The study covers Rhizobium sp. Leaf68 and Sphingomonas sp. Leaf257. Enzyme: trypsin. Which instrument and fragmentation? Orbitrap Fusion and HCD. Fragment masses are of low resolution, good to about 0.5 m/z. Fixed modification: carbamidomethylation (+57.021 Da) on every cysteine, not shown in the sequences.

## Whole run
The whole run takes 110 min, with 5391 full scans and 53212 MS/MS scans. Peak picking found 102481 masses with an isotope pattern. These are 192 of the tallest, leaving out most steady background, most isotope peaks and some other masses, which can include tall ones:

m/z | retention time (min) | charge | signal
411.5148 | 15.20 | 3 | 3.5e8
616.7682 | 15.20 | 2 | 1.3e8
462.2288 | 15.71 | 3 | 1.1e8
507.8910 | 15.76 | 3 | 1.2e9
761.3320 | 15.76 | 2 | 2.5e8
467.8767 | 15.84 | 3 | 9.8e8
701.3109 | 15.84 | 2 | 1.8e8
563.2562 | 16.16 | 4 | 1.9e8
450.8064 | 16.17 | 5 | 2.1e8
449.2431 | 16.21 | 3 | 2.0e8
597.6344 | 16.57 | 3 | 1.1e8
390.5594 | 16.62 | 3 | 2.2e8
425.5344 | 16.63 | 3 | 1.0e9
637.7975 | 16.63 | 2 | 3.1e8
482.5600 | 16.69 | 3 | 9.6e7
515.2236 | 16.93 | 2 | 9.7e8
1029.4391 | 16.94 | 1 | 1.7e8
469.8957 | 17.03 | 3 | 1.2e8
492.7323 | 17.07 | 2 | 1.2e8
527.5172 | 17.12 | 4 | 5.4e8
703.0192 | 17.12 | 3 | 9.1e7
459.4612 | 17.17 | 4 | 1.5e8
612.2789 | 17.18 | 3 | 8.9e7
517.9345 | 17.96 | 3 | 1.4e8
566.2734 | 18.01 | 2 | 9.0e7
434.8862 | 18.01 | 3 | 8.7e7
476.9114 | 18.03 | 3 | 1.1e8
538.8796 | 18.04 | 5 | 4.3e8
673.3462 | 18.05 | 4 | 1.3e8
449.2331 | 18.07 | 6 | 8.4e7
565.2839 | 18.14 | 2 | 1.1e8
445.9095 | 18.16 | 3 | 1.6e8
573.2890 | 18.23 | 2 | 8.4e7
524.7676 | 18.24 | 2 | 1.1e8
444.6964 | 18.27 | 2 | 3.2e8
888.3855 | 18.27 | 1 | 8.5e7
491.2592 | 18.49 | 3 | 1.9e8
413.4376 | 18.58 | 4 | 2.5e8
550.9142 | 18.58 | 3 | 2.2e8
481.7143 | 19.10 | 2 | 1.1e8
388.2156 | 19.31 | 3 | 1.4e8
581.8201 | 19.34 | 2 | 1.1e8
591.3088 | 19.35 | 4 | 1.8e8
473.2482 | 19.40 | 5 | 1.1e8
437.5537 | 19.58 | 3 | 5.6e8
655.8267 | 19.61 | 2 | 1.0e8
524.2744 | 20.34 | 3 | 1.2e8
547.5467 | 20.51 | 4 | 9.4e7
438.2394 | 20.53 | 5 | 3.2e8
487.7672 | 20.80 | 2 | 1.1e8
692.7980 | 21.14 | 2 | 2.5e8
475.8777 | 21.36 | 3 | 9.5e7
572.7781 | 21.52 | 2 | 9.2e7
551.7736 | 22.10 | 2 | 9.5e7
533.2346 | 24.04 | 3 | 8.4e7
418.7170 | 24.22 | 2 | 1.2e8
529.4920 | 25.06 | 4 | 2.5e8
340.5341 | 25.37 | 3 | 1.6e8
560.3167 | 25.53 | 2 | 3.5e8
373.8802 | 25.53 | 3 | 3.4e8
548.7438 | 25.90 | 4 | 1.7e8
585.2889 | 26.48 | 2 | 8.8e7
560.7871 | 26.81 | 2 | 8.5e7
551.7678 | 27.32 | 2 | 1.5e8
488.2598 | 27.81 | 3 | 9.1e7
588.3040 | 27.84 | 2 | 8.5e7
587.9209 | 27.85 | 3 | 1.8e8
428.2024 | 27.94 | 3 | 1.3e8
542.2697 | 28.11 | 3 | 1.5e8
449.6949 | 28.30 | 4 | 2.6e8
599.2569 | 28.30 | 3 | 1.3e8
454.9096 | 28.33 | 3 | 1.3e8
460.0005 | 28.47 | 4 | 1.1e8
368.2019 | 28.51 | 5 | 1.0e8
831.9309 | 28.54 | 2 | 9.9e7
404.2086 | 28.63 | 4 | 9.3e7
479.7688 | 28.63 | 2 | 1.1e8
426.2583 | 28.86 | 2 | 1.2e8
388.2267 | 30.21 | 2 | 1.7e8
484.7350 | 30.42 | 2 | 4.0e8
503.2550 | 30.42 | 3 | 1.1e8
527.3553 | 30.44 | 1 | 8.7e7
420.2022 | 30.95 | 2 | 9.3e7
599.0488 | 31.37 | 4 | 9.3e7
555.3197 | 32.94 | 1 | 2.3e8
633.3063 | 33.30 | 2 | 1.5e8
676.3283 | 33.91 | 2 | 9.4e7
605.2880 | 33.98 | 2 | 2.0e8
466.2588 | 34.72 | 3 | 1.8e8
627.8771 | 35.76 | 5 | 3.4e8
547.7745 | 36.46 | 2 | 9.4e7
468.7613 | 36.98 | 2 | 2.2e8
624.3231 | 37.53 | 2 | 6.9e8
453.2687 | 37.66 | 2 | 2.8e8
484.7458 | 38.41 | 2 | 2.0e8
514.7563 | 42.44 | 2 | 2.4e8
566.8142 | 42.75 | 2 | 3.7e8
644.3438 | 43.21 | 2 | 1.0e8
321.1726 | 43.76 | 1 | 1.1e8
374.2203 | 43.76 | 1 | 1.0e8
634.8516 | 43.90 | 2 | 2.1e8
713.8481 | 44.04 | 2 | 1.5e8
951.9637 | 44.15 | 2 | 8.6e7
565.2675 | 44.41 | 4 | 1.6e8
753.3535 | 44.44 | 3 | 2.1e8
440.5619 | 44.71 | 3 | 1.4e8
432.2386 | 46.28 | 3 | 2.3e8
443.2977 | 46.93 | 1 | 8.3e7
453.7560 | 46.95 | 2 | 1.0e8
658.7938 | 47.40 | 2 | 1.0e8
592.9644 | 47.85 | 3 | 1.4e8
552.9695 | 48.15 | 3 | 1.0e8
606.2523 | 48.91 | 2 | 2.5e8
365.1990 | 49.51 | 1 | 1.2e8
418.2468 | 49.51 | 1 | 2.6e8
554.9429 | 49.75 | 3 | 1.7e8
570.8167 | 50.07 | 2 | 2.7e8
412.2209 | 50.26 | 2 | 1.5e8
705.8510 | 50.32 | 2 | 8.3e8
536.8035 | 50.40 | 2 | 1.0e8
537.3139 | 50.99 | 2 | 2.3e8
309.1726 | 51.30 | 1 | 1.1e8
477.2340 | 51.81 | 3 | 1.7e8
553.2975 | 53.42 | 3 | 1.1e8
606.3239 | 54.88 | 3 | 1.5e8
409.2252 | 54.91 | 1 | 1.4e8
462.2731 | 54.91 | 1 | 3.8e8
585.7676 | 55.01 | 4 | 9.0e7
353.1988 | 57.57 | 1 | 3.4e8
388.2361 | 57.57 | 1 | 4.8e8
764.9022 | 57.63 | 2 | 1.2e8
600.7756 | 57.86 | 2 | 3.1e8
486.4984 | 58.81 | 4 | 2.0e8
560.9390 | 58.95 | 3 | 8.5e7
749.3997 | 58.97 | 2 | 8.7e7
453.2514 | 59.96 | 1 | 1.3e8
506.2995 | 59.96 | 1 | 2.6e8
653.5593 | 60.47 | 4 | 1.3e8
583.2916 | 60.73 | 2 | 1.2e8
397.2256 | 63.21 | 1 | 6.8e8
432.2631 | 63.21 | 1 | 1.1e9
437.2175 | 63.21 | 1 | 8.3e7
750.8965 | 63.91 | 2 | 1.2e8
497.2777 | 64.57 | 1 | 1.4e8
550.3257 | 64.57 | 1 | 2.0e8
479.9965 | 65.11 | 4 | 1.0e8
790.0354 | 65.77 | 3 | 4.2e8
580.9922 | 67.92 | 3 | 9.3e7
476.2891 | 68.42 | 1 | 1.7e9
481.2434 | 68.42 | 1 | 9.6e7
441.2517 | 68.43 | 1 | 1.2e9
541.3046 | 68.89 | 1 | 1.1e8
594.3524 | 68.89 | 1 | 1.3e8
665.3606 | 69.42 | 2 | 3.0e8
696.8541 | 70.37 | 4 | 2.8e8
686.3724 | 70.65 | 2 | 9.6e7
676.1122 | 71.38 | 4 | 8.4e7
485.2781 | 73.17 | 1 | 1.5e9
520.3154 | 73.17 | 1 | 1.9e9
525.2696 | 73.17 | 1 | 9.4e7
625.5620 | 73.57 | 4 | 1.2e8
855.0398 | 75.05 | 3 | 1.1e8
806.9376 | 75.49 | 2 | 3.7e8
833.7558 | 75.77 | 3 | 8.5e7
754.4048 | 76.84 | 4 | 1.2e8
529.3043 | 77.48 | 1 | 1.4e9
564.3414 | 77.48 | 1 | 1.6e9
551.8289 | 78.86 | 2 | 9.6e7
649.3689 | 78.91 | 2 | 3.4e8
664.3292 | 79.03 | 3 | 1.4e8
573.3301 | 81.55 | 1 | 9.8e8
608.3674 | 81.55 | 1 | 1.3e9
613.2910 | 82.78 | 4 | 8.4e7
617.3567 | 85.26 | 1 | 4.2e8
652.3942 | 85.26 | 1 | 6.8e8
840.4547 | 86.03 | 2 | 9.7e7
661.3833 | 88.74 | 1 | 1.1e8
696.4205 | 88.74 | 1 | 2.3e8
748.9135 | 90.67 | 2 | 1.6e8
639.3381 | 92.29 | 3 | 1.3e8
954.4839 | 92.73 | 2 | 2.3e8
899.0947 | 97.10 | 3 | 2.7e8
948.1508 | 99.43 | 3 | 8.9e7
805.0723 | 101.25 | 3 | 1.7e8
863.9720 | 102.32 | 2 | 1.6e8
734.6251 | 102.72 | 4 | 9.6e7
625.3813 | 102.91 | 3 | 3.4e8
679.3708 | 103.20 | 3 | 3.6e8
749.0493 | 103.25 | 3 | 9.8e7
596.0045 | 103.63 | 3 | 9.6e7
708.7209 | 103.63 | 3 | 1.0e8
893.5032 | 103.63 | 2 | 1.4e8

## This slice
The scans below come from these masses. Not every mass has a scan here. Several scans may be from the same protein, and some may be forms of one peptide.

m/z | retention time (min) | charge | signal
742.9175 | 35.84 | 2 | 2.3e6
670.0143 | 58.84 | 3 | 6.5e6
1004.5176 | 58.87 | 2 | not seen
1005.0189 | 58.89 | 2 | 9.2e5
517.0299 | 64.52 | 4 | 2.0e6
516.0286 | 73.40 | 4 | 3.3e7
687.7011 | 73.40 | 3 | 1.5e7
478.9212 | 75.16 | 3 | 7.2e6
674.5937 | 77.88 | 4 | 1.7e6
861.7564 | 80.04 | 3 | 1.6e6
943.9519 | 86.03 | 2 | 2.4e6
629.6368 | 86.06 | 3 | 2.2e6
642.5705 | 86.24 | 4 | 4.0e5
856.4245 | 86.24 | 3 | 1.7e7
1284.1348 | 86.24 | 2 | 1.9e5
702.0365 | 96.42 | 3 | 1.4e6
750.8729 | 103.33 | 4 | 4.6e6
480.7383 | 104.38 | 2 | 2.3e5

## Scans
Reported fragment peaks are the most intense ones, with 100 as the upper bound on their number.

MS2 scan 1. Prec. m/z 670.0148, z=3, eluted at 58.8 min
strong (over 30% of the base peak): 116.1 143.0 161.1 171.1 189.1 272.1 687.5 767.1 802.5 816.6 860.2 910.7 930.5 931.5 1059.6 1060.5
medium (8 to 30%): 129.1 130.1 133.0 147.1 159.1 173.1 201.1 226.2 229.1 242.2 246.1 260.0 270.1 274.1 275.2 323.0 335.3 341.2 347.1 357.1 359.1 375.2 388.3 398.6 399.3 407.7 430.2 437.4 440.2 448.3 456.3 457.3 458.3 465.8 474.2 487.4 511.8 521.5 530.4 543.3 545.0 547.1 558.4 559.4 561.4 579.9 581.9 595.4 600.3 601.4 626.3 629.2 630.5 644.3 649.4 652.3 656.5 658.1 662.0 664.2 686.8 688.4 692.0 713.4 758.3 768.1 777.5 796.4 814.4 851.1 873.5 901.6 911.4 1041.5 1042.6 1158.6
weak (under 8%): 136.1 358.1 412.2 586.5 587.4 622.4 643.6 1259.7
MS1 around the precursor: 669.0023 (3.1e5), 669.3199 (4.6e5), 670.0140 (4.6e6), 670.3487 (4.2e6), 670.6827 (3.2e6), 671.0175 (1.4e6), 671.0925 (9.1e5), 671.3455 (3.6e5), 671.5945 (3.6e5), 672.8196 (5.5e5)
Assignment: STTSVCLTVEGADEAVIKK (99%)
Annotation: y1 = 147.1; y2 = 275.2; y3 = 388.3; y4 = 487.4; y5 = 558.4; y6 = 687.5; y7 = 802.5; y8 = 873.5; y8^2 = 437.4; y9 = 930.5; y9^2 = 465.8; y10 = 1059.6; y10^2 = 530.4; y11 = 1158.6; y11^2 = 579.9; y12 = 1259.7; y12^2 = 630.5; y13^2 = 686.8; y14^2 = 767.1; y15^2 = 816.6; y16^2 = 860.2; y17^2 = 910.7; b2 = 189.1; y1-H2O = 129.1; b2-H2O = 171.1; b3-H2O = 272.1; b4-H2O = 359.1; b13-H2O^2 = 652.3; a2 = 161.1; b5-H2O or y13^3 = 458.3; parent-H2O^3 = 664.2; y6+i = 688.4; y10+i = 1060.5

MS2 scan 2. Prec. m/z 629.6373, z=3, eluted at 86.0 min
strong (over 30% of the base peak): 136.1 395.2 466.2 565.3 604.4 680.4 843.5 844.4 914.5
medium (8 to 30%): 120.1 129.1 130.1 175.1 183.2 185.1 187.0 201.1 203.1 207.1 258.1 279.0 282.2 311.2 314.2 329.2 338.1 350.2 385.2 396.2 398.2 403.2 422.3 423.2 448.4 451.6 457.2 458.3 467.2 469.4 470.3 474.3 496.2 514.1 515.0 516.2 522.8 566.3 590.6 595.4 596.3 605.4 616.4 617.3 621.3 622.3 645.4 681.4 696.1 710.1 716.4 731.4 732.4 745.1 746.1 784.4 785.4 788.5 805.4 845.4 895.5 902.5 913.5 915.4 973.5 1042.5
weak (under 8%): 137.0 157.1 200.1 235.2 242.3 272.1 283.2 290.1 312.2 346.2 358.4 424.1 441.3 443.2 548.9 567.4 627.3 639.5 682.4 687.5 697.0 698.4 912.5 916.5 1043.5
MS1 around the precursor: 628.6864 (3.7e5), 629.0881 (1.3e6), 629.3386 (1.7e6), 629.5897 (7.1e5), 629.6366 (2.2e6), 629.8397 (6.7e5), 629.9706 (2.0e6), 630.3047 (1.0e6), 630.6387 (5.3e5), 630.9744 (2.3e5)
Assignment: MASLLEAEGAAYDVAGYR (99%)
Annotation: y1 = 175.1; y2 = 338.1; y3 = 395.2; y4 = 466.2; y5 = 565.3; y6 = 680.4; y7 = 843.5; y8 = 914.5; y10 = 1042.5; b2 = 203.1; b3 = 290.1; b4 = 403.2; b6 = 645.4; b7 = 716.4; b9 = 902.5; b10 = 973.5; b11^2 = 522.8; b12^2 = 604.4; y1-H2O = 157.1; b2-H2O = 185.1; b3-H2O = 272.1; b4-H2O = 385.2; b6-H2O = 627.3; b7-H2O = 698.4; b12-H2O^2 = 595.4; Y immonium = 136.1; y3+i = 396.2; y4+i = 467.2; y5+i = 566.3; y6+i = 681.4; y7+i = 844.4; y8+i = 915.4; y10+i = 1043.5

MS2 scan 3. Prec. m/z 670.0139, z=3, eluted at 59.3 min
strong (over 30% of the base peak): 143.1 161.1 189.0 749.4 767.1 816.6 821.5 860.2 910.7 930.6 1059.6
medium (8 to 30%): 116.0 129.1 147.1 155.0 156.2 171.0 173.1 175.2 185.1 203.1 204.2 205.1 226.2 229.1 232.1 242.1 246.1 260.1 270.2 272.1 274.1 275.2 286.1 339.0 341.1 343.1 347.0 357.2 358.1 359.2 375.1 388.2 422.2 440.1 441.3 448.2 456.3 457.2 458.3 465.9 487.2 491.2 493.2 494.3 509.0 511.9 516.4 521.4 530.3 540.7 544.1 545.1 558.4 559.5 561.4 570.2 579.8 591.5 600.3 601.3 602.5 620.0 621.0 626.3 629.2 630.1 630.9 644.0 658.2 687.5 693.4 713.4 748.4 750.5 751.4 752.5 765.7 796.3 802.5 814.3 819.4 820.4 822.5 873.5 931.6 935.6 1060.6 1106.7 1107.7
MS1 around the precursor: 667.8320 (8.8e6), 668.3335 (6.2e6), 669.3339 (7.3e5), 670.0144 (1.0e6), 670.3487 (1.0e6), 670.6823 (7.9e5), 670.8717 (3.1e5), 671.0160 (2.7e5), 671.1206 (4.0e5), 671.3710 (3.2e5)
The same precursor as scan 1 and at about the same time. The peaks in common include that scan's y9^2, y10, y10^2, y11^2, y14^2, y15^2, y16^2 and y17^2.
Assignment: STTSVCLTVEGADEAVIKK (99%)
Annotation: y1 = 147.1; y2 = 275.2; y3 = 388.2; y5 = 558.4; y6 = 687.5; y7 = 802.5; y8 = 873.5; y9 = 930.6; y9^2 = 465.9; y10 = 1059.6; y10^2 = 530.3; y11^2 = 579.8; y14^2 = 767.1; y15^2 = 816.6; y16^2 = 860.2; y17^2 = 910.7; b2 = 189.0; b7 = 749.4; y1-H2O = 129.1; b3-H2O = 272.1; b4-H2O = 359.2; a2 = 161.1

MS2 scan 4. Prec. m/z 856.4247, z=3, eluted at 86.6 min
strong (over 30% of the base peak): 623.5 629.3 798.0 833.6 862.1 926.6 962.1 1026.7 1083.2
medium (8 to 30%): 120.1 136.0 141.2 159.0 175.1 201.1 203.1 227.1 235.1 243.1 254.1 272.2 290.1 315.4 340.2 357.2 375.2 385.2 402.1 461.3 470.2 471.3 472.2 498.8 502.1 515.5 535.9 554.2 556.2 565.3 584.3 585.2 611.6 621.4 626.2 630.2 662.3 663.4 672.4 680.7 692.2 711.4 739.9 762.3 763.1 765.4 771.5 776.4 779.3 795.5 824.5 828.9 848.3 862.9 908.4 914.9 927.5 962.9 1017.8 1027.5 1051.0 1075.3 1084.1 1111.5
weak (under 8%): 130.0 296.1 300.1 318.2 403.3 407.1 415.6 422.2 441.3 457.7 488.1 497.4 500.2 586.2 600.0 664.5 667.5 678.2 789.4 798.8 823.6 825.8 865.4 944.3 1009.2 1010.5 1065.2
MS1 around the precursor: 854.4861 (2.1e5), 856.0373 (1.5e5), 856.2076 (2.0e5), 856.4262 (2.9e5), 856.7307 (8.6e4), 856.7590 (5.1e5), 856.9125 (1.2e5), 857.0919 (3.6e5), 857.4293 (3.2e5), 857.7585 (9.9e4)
Against scan 2, this peptide measures about 680.36 Da heavier. Shared peaks include that scan's b2, b3 and y1.
Assignment: MASLLEAEGAAYDVAGYRDAPAGLR (99%)
Annotation: y1 = 175.1; y6 = 584.3; y12^2 = 623.5; y13^2 = 680.7; y14^2 = 762.3; y15^2 = 798.0; y16^2 = 833.6; y17^2 = 862.1; y18^2 = 926.6; y19^2 = 962.1; y20^2 = 1026.7; y21^2 = 1083.2; b2 = 203.1; b3 = 290.1; b14^2 = 711.4; b3-H2O = 272.2; b4-H2O = 385.2; Y immonium = 136.0; y6+i = 585.2

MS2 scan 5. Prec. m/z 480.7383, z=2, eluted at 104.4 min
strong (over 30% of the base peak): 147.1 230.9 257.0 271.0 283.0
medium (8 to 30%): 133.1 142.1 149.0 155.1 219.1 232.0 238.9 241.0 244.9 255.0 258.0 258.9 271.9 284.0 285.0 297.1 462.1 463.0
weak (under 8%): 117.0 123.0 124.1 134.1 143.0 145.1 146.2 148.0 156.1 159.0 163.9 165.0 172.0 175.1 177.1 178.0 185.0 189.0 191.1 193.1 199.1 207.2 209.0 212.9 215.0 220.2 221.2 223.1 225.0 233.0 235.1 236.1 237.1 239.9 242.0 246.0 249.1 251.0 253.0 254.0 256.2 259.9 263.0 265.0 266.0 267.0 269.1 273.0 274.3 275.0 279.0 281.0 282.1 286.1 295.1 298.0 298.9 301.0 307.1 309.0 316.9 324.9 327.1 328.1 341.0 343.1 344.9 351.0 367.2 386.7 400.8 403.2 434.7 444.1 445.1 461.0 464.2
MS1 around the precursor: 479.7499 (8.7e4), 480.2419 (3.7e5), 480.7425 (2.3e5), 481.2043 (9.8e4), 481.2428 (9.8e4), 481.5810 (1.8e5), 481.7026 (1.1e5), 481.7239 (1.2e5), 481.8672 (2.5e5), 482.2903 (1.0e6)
Assignment: unidentified

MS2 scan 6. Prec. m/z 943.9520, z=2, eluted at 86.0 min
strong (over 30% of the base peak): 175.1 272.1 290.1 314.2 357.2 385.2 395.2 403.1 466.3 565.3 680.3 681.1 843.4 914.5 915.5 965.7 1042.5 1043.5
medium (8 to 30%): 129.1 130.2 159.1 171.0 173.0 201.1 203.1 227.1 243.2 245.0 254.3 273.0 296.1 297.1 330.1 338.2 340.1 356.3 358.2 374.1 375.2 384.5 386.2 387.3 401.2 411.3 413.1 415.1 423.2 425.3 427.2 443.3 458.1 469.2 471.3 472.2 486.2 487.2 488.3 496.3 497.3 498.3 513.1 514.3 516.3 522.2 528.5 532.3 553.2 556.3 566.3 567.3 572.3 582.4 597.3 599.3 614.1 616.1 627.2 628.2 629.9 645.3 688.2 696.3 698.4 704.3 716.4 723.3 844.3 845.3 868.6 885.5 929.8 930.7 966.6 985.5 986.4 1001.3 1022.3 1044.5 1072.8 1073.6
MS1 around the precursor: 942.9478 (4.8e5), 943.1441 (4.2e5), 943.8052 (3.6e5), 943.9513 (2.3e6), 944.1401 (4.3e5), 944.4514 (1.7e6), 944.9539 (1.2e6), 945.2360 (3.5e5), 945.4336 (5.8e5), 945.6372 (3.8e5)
Same neutral mass as scan 2, at another charge and at about the same time. The peaks in common include scan 2's y2, y3, y4, y5, y6, y7, y8 and y10.
Assignment: MASLLEAEGAAYDVAGYR (99%)
Annotation: y2 = 338.2; y3 = 395.2; y4 = 466.3; y5 = 565.3; y6 = 680.3; y7 = 843.4; y8 = 914.5; y9 = 985.5; y10 = 1042.5; b2 = 203.1; b3 = 290.1; b4 = 403.1; b5 = 516.3; b6 = 645.3; b7 = 716.4; b3-H2O = 272.1; b4-H2O = 385.2; b7-H2O = 698.4; a5 = 488.3; y1 or a2 = 175.1; b4-H2O+i = 386.2; y5+i = 566.3; y7+i = 844.3; y10+i = 1043.5

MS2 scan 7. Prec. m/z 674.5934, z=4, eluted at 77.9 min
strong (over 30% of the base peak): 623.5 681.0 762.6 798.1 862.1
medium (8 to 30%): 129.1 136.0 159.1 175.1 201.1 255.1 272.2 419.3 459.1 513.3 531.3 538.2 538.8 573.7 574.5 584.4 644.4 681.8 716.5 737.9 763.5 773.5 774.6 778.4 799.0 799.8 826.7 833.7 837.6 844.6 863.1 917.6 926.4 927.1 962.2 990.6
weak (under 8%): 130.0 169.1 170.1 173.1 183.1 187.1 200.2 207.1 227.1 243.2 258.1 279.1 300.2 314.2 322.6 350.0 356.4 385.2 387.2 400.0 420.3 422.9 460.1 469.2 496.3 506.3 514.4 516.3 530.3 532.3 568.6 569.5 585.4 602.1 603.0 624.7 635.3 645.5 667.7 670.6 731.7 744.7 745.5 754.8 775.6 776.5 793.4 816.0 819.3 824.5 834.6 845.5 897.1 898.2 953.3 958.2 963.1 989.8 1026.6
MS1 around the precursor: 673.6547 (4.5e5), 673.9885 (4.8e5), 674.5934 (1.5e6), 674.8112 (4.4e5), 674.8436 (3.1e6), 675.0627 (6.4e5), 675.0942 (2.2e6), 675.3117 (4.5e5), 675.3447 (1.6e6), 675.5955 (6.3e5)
Against scan 4, this peptide measures about 128.09 Da heavier. Shared peaks include that scan's y13^2, y14^2, y15^2, y16^2, y17^2, y18^2, y19^2 and y20^2.
Assignment: KMASLLEAEGAAYDVAGYRDAPAGLR (99%)
Annotation: y1 = 175.1; y5 = 513.3; y6 = 584.4; y12^2 = 623.5; y13^2 = 681.0; y14^2 = 762.6; y15^2 = 798.1; y16^2 = 833.7; y17^2 = 862.1; y18^2 = 926.4; y19^2 = 962.2; y20^2 = 1026.6; b5 = 531.3; b6 = 644.4; b7 = 773.5; b8 = 844.6; y5-NH3 = 496.3; y8-H2O = 837.6; y18-H2O^2 = 917.6; b2-NH3 = 243.2; b3-NH3 = 314.2; Y immonium = 136.0; b5+i = 532.3; y6+i = 585.4; b6+i = 645.5; b8+i = 845.5

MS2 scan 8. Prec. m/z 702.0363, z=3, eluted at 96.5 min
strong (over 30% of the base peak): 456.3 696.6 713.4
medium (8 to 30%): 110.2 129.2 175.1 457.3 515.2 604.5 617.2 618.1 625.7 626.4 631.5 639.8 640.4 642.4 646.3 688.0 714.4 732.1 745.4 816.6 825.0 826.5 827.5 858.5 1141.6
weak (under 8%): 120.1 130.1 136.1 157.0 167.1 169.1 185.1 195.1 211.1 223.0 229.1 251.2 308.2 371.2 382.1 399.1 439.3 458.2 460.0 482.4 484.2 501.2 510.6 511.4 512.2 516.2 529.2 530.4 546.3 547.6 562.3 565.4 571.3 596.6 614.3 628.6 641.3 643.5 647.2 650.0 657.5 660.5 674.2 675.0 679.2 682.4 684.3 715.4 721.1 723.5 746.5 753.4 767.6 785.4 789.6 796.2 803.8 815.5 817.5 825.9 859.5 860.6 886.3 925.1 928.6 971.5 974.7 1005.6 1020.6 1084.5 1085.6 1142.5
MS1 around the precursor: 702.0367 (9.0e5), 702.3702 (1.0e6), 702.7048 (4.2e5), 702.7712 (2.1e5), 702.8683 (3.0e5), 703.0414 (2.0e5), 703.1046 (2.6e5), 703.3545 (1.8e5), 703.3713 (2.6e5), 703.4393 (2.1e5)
Assignment: [+43.0058]-IVEERDWLGHLAADPAIR (85%) / another sequence or form (15%)
Annotation: y1 = 175.1; y4 = 456.3; y6 = 642.4; y7 = 713.4; y8 = 826.5; y10 = 1020.6; y12^2 = 660.5; y16^2 = 925.1; y16^3 = 617.2; b6 = 785.4; b7 = 971.5; b8 = 1084.5; b9 = 1141.6; b10^2 = 639.8; b11^2 = 696.6; b12^2 = 732.1; b14^2 = 825.0; a1 = 129.2; H immonium = 110.2; y4+i = 457.3; y6+i = 643.5; y7+i = 714.4; y8+i = 827.5; b8+i = 1085.6; b9+i = 1142.5

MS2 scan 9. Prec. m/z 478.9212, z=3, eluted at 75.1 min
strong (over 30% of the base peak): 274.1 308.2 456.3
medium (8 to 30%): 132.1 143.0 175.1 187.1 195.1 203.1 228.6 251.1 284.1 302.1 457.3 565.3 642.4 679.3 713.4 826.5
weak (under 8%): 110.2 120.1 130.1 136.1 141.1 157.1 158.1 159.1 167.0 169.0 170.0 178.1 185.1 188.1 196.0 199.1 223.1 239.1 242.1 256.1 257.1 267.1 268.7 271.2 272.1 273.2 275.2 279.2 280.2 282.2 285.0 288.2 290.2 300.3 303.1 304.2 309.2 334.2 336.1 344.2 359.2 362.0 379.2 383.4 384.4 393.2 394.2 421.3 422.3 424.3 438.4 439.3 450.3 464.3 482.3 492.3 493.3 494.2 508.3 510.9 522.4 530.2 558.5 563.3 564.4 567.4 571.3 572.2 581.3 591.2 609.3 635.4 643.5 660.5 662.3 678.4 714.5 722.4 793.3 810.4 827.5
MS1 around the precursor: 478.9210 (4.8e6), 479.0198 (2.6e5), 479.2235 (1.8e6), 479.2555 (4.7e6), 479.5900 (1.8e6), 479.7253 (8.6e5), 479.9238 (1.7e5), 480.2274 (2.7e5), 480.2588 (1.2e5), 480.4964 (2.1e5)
Relative to scan 8, this peptide measures about 669.35 Da lighter. Shared peaks include scan 8's y1, y4, y6, y7 and y8. Moved by the same mass: that scan's b7 to 302.1 (b2 here).
Assignment: DWLGHLAADPAIR (99%)
Annotation: y1 = 175.1; y2 = 288.2; y3 = 359.2; y4 = 456.3; y4^2 = 228.6; y5 = 571.3; y6 = 642.4; y7 = 713.4; y8 = 826.5; y9^2 = 482.3; y10^2 = 510.9; y11^2 = 567.4; b2 = 302.1; b7 = 793.3; y1-NH3 = 158.1; y4-NH3 = 439.3; b2-H2O = 284.1; b11-H2O^2 = 565.3; a2 = 274.1; H immonium = 110.2; W immonium = 159.1; y4+i = 457.3; y5+i = 572.2; y6+i = 643.5; y7+i = 714.5; y8+i = 827.5

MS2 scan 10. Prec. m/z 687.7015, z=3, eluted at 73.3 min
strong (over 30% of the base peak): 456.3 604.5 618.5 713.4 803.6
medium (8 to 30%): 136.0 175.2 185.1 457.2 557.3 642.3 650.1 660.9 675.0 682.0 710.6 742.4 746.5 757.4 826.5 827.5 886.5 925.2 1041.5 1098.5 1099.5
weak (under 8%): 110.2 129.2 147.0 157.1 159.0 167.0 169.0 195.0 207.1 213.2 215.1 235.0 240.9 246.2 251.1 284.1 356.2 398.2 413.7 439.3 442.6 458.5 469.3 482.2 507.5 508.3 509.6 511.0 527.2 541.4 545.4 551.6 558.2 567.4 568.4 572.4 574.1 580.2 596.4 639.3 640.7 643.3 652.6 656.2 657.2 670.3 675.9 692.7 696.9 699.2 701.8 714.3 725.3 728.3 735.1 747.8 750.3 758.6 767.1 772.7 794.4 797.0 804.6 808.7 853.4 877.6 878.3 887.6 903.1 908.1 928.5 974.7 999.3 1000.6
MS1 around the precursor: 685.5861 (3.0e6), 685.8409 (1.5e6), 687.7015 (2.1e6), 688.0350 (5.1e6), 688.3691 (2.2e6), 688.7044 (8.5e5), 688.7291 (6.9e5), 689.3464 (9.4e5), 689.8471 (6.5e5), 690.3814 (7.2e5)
Compared with scan 8, this peptide measures about 43.00 Da lighter. Shared peaks include scan 8's y1, y4, y6, y7, y8 and y16^2. Shifted by that mass, divided by the ion's charge: scan 8's b6 to 742.4, b7 to 928.5, b8 to 1041.5, b9 to 1098.5, b10^2 to 618.5.
Assignment: IVEERDWLGHLAADPAIR (99%)
Annotation: y1 = 175.2; y4 = 456.3; y6 = 642.3; y7 = 713.4; y8 = 826.5; y11^2 = 567.4; y16^2 = 925.2; y17^3 = 650.1; b2 = 213.2; b6 = 742.4; b7 = 928.5; b8 = 1041.5; b9 = 1098.5; b10^2 = 618.5; b11^2 = 675.0; b12^2 = 710.6; b14^2 = 803.6; y1-H2O = 157.1; y4-NH3 = 439.3; b6-NH3 = 725.3; a2 = 185.1; parent-H2O^3 = 682.0; H immonium = 110.2; y4+i = 457.2; y6+i = 643.3; y8+i = 827.5; b9+i = 1099.5

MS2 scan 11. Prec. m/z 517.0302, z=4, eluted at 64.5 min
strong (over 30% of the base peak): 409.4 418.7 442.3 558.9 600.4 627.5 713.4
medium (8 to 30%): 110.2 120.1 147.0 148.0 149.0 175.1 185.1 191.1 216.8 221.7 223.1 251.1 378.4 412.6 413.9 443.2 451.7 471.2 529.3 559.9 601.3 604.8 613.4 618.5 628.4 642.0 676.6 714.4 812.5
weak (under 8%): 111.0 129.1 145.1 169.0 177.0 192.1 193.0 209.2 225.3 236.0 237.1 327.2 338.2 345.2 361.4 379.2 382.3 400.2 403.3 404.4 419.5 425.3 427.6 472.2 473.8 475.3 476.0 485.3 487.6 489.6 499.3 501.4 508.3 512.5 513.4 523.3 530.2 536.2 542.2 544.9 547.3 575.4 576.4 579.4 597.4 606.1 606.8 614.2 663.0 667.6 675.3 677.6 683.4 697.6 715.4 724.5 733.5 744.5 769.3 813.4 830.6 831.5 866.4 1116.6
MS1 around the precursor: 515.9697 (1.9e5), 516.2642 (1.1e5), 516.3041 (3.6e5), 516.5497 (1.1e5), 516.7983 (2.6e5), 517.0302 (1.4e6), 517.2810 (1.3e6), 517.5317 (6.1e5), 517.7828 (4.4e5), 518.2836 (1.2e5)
Assignment: HLKAEGFAFDHVLASPAVR (99%)
Annotation: y1 = 175.1; y3 = 345.2; y4 = 442.3; y4^2 = 221.7; y5 = 529.3; y6 = 600.4; y7 = 713.4; y8 = 812.5; y9^2 = 475.3; y12^2 = 642.0; b2 = 251.1; b5 = 579.4; b9^2 = 501.4; b10 = 1116.6; b10^2 = 558.9; b11^2 = 627.5; b11^3 = 418.7; b12^3 = 451.7; b13^2 = 733.5; y3-H2O = 327.2; y4-NH3 = 425.3; b11-H2O^2 = 618.5; a2 = 223.1; F immonium = 120.1; y4+i = 443.2; y5+i = 530.2; y6+i = 601.3; y7+i = 714.4; y8+i = 813.4

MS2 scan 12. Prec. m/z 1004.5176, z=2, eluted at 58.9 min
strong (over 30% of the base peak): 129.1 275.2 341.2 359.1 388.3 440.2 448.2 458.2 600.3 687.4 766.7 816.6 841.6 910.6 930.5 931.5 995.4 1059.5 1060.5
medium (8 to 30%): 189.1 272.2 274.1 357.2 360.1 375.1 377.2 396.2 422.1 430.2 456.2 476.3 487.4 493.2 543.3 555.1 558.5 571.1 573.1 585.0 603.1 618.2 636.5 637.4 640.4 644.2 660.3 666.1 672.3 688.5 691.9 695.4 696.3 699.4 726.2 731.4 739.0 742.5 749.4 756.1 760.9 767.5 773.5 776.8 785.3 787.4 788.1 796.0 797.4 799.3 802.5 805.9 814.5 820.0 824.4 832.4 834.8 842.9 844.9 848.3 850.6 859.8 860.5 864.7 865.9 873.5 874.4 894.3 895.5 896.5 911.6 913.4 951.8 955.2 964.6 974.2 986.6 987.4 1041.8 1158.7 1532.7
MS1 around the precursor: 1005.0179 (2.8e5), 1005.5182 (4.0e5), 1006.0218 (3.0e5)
The same neutral mass as scan 3, at another charge and at about the same time. Recurring here: that scan's y6, y7, y8, y9, y10, y14^2, y15^2 and y17^2.
Assignment: STTSVCLTVEGADEAVIKK (99%)
Annotation: y2 = 275.2; y3 = 388.3; y4 = 487.4; y5 = 558.5; y6 = 687.4; y7 = 802.5; y8 = 873.5; y9 = 930.5; y10 = 1059.5; y11 = 1158.7; y14 = 1532.7; y14^2 = 766.7; y15^2 = 816.6; y17^2 = 910.6; b2 = 189.1; b4 = 377.2; b5 = 476.3; b7 = 749.4; y1-H2O = 129.1; b3-H2O = 272.2; b4-H2O = 359.1; b5-H2O = 458.2; b6-H2O = 618.2; b7-H2O = 731.4; b8-H2O = 832.4; parent-H2O^2 = 995.4; b4-H2O+i = 360.1; y6+i = 688.5; y8+i = 874.4; y9+i = 931.5; y10+i = 1060.5

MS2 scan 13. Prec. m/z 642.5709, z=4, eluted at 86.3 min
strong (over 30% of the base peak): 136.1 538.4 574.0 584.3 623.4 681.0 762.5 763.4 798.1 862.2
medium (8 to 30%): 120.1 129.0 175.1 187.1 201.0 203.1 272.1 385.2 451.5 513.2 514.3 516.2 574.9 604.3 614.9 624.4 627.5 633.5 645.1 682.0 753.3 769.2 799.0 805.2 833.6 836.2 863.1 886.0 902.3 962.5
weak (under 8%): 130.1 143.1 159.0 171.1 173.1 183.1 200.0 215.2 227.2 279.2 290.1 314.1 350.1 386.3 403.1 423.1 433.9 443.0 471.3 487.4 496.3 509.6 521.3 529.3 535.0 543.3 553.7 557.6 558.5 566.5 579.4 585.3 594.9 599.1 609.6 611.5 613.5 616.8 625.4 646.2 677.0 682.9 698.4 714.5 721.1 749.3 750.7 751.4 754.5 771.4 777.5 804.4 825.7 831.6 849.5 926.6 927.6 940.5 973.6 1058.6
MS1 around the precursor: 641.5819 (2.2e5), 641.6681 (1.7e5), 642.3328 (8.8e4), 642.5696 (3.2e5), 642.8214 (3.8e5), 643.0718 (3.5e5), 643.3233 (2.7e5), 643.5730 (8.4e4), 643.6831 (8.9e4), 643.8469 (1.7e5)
Same neutral mass as scan 4, at another charge and at about the same time. The peaks in common include that scan's y1, y6, y12^2, y13^2, y14^2, y15^2, y16^2 and y17^2.
Assignment: MASLLEAEGAAYDVAGYRDAPAGLR (99%)
Annotation: y1 = 175.1; y5 = 513.2; y6 = 584.3; y10^2 = 538.4; y11^2 = 574.0; y12^2 = 623.4; y13^2 = 681.0; y14^2 = 762.5; y15^2 = 798.1; y16^2 = 833.6; y17^2 = 862.2; b2 = 203.1; b3 = 290.1; b4 = 403.1; b5 = 516.2; b9 = 902.3; b12^2 = 604.3; y14-H2O^2 = 753.3; b3-H2O = 272.1; b4-H2O = 385.2; Y immonium = 136.1; y6+i = 585.3

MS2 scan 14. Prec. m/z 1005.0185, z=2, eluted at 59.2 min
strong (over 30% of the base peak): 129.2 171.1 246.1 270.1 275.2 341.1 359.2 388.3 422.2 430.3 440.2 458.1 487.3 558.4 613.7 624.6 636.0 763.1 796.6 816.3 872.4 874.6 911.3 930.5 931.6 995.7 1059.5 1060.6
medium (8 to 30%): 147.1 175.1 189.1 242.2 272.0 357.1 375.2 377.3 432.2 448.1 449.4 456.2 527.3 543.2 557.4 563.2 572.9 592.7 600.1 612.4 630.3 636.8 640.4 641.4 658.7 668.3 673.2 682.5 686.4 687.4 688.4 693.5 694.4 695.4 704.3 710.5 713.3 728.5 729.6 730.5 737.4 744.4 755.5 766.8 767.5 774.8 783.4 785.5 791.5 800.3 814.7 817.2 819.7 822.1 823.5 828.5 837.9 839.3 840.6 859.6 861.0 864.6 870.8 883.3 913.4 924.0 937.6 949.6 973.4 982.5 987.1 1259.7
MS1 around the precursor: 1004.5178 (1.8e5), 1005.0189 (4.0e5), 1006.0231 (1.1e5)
Assignment: STTSVCLTVEGADEAVIKK as its M+1 isotope (99%)
Annotation: y1 = 147.1; y2 = 275.2; y3 = 388.3; y4 = 487.3; y5 = 558.4; y6 = 687.4; y9 = 930.5; y10 = 1059.5; y12 = 1259.7; b2 = 189.1; b4 = 377.3; b9 = 949.6; y1-H2O = 129.2; y9-NH3 = 913.4; b2-H2O = 171.1; b4-H2O = 359.2; parent-H2O^2 = 995.7; y10+i = 1060.6

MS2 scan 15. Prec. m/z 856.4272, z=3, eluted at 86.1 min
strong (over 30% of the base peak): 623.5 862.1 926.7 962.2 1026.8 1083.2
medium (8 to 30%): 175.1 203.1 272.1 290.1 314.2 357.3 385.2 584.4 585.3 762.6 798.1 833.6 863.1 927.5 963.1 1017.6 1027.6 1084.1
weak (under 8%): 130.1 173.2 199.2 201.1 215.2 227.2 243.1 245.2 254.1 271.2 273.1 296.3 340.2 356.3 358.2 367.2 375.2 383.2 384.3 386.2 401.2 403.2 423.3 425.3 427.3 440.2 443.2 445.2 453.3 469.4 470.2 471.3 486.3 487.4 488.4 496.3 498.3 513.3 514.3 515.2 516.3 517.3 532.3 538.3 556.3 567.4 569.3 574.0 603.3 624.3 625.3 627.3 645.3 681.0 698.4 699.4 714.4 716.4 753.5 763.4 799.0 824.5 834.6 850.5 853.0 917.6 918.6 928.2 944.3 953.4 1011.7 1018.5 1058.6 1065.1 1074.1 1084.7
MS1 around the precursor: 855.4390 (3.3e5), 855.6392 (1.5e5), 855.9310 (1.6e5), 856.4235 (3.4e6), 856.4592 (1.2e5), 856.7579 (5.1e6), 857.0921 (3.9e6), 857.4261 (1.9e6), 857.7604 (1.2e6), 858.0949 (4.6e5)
Same neutral mass as scan 13, in a different charge state and at about the same time. Recurring here: scan 13's y5, y6, y12^2, y13^2, y14^2, y15^2, y16^2 and y17^2.
Assignment: MASLLEAEGAAYDVAGYRDAPAGLR (99%)
Annotation: y1 = 175.1; y5 = 513.3; y6 = 584.4; y12^2 = 623.5; y13^2 = 681.0; y14^2 = 762.6; y15^2 = 798.1; y16^2 = 833.6; y17^2 = 862.1; y18^2 = 926.7; y19^2 = 962.2; y20^2 = 1026.8; y21^2 = 1083.2; b2 = 203.1; b3 = 290.1; b4 = 403.2; b5 = 516.3; b6 = 645.3; b7 = 716.4; y2-NH3 = 271.2; y5-NH3 = 496.3; y6-NH3 = 567.4; y20-H2O^2 = 1017.6; b3-H2O = 272.1; b4-H2O = 385.2; b5-H2O = 498.3; b6-H2O = 627.3; b4-H2O+i = 386.2; b5+i = 517.3; y6+i = 585.3

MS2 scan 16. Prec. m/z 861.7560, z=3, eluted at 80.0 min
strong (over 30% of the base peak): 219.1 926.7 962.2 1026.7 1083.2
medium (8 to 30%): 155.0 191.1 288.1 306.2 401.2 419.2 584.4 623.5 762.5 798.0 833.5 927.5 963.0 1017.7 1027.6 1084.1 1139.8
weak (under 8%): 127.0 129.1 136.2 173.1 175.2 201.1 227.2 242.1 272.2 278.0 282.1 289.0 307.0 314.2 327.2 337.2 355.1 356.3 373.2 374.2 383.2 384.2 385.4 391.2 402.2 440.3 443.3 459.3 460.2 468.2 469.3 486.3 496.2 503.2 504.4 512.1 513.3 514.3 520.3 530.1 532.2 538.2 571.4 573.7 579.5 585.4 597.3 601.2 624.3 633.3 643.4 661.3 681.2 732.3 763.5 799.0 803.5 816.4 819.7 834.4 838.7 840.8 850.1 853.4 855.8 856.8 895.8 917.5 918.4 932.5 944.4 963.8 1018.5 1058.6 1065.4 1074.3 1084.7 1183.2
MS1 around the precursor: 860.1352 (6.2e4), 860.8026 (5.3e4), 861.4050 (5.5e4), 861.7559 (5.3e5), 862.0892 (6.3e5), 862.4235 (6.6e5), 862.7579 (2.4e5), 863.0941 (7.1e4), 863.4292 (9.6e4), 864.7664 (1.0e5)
Relative to scan 15, the neutral mass is about 15.99 Da heavier. Shared peaks include that scan's y12^2, y14^2, y15^2, y16^2, y18^2, y19^2, y20^2 and y21^2. Shifted by that mass: that scan's b2 to 219.1, b3 to 306.2, b4 to 419.2, b6 to 661.3, b7 to 732.3.
Assignment: M[+15.9949]ASLLEAEGAAYDVAGYRDAPAGLR (99%)
Annotation: y1 = 175.2; y5 = 513.3; y6 = 584.4; y12^2 = 623.5; y14^2 = 762.5; y15^2 = 798.0; y16^2 = 833.5; y18^2 = 926.7; y19^2 = 962.2; y20^2 = 1026.7; y21^2 = 1083.2; y23^2 = 1183.2; b2 = 219.1; b3 = 306.2; b4 = 419.2; b6 = 661.3; b7 = 732.3; y10-NH3 = 1058.6; y20-H2O^2 = 1017.7; b2-H2O = 201.1; b4-H2O = 401.2; b5-H2O = 514.3; a2 = 191.1; y2 or b3-H2O = 288.1; y22^2 or b23-H2O^2 = 1139.8; Y immonium = 136.2; b4-H2O+i = 402.2; y6+i = 585.4

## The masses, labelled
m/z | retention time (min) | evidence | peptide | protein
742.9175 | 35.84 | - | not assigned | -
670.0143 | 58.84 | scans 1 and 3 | STTSVCLTVEGADEAVIKK | phosphoserine transaminase (A0A7Y7QUD0)
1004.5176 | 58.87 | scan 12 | STTSVCLTVEGADEAVIKK | phosphoserine transaminase (A0A7Y7QUD0)
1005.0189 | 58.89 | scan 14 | STTSVCLTVEGADEAVIKK as its M+1 isotope | phosphoserine transaminase (A0A7Y7QUD0)
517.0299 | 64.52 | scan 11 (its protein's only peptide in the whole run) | HLKAEGFAFDHVLASPAVR | Histidine phosphatase family protein (A0ABU5LRC0) (rests on one peptide)
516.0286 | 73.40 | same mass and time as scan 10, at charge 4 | IVEERDWLGHLAADPAIR | phosphoserine transaminase (A0A7Y7QUD0)
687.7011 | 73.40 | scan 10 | IVEERDWLGHLAADPAIR | phosphoserine transaminase (A0A7Y7QUD0)
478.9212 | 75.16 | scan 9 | DWLGHLAADPAIR | phosphoserine transaminase (A0A7Y7QUD0)
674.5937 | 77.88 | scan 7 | KMASLLEAEGAAYDVAGYRDAPAGLR | phosphoserine transaminase (A0A7Y7QUD0)
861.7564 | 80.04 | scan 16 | M[+15.9949]ASLLEAEGAAYDVAGYRDAPAGLR | phosphoserine transaminase (A0A7Y7QUD0)
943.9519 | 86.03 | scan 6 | MASLLEAEGAAYDVAGYR | phosphoserine transaminase (A0A7Y7QUD0)
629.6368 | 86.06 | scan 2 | MASLLEAEGAAYDVAGYR | phosphoserine transaminase (A0A7Y7QUD0)
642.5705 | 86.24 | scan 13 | MASLLEAEGAAYDVAGYRDAPAGLR | phosphoserine transaminase (A0A7Y7QUD0)
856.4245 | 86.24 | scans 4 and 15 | MASLLEAEGAAYDVAGYRDAPAGLR | phosphoserine transaminase (A0A7Y7QUD0)
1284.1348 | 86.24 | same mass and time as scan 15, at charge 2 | MASLLEAEGAAYDVAGYRDAPAGLR | phosphoserine transaminase (A0A7Y7QUD0)
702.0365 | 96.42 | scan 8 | [+43.0058]-IVEERDWLGHLAADPAIR | phosphoserine transaminase (A0A7Y7QUD0)
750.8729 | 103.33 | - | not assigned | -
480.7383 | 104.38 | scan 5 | not assigned | -

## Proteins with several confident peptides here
- Scans 1, 2, 3, 4, 6, 7, 8, 9, 10, 12, 13, 14, 15 and 16: 6 peptides of phosphoserine transaminase (HKX05_09055, A0A7Y7QUD0, Sphingomonas sanguinis). These scans cover residues 295-356 of its 385 residues.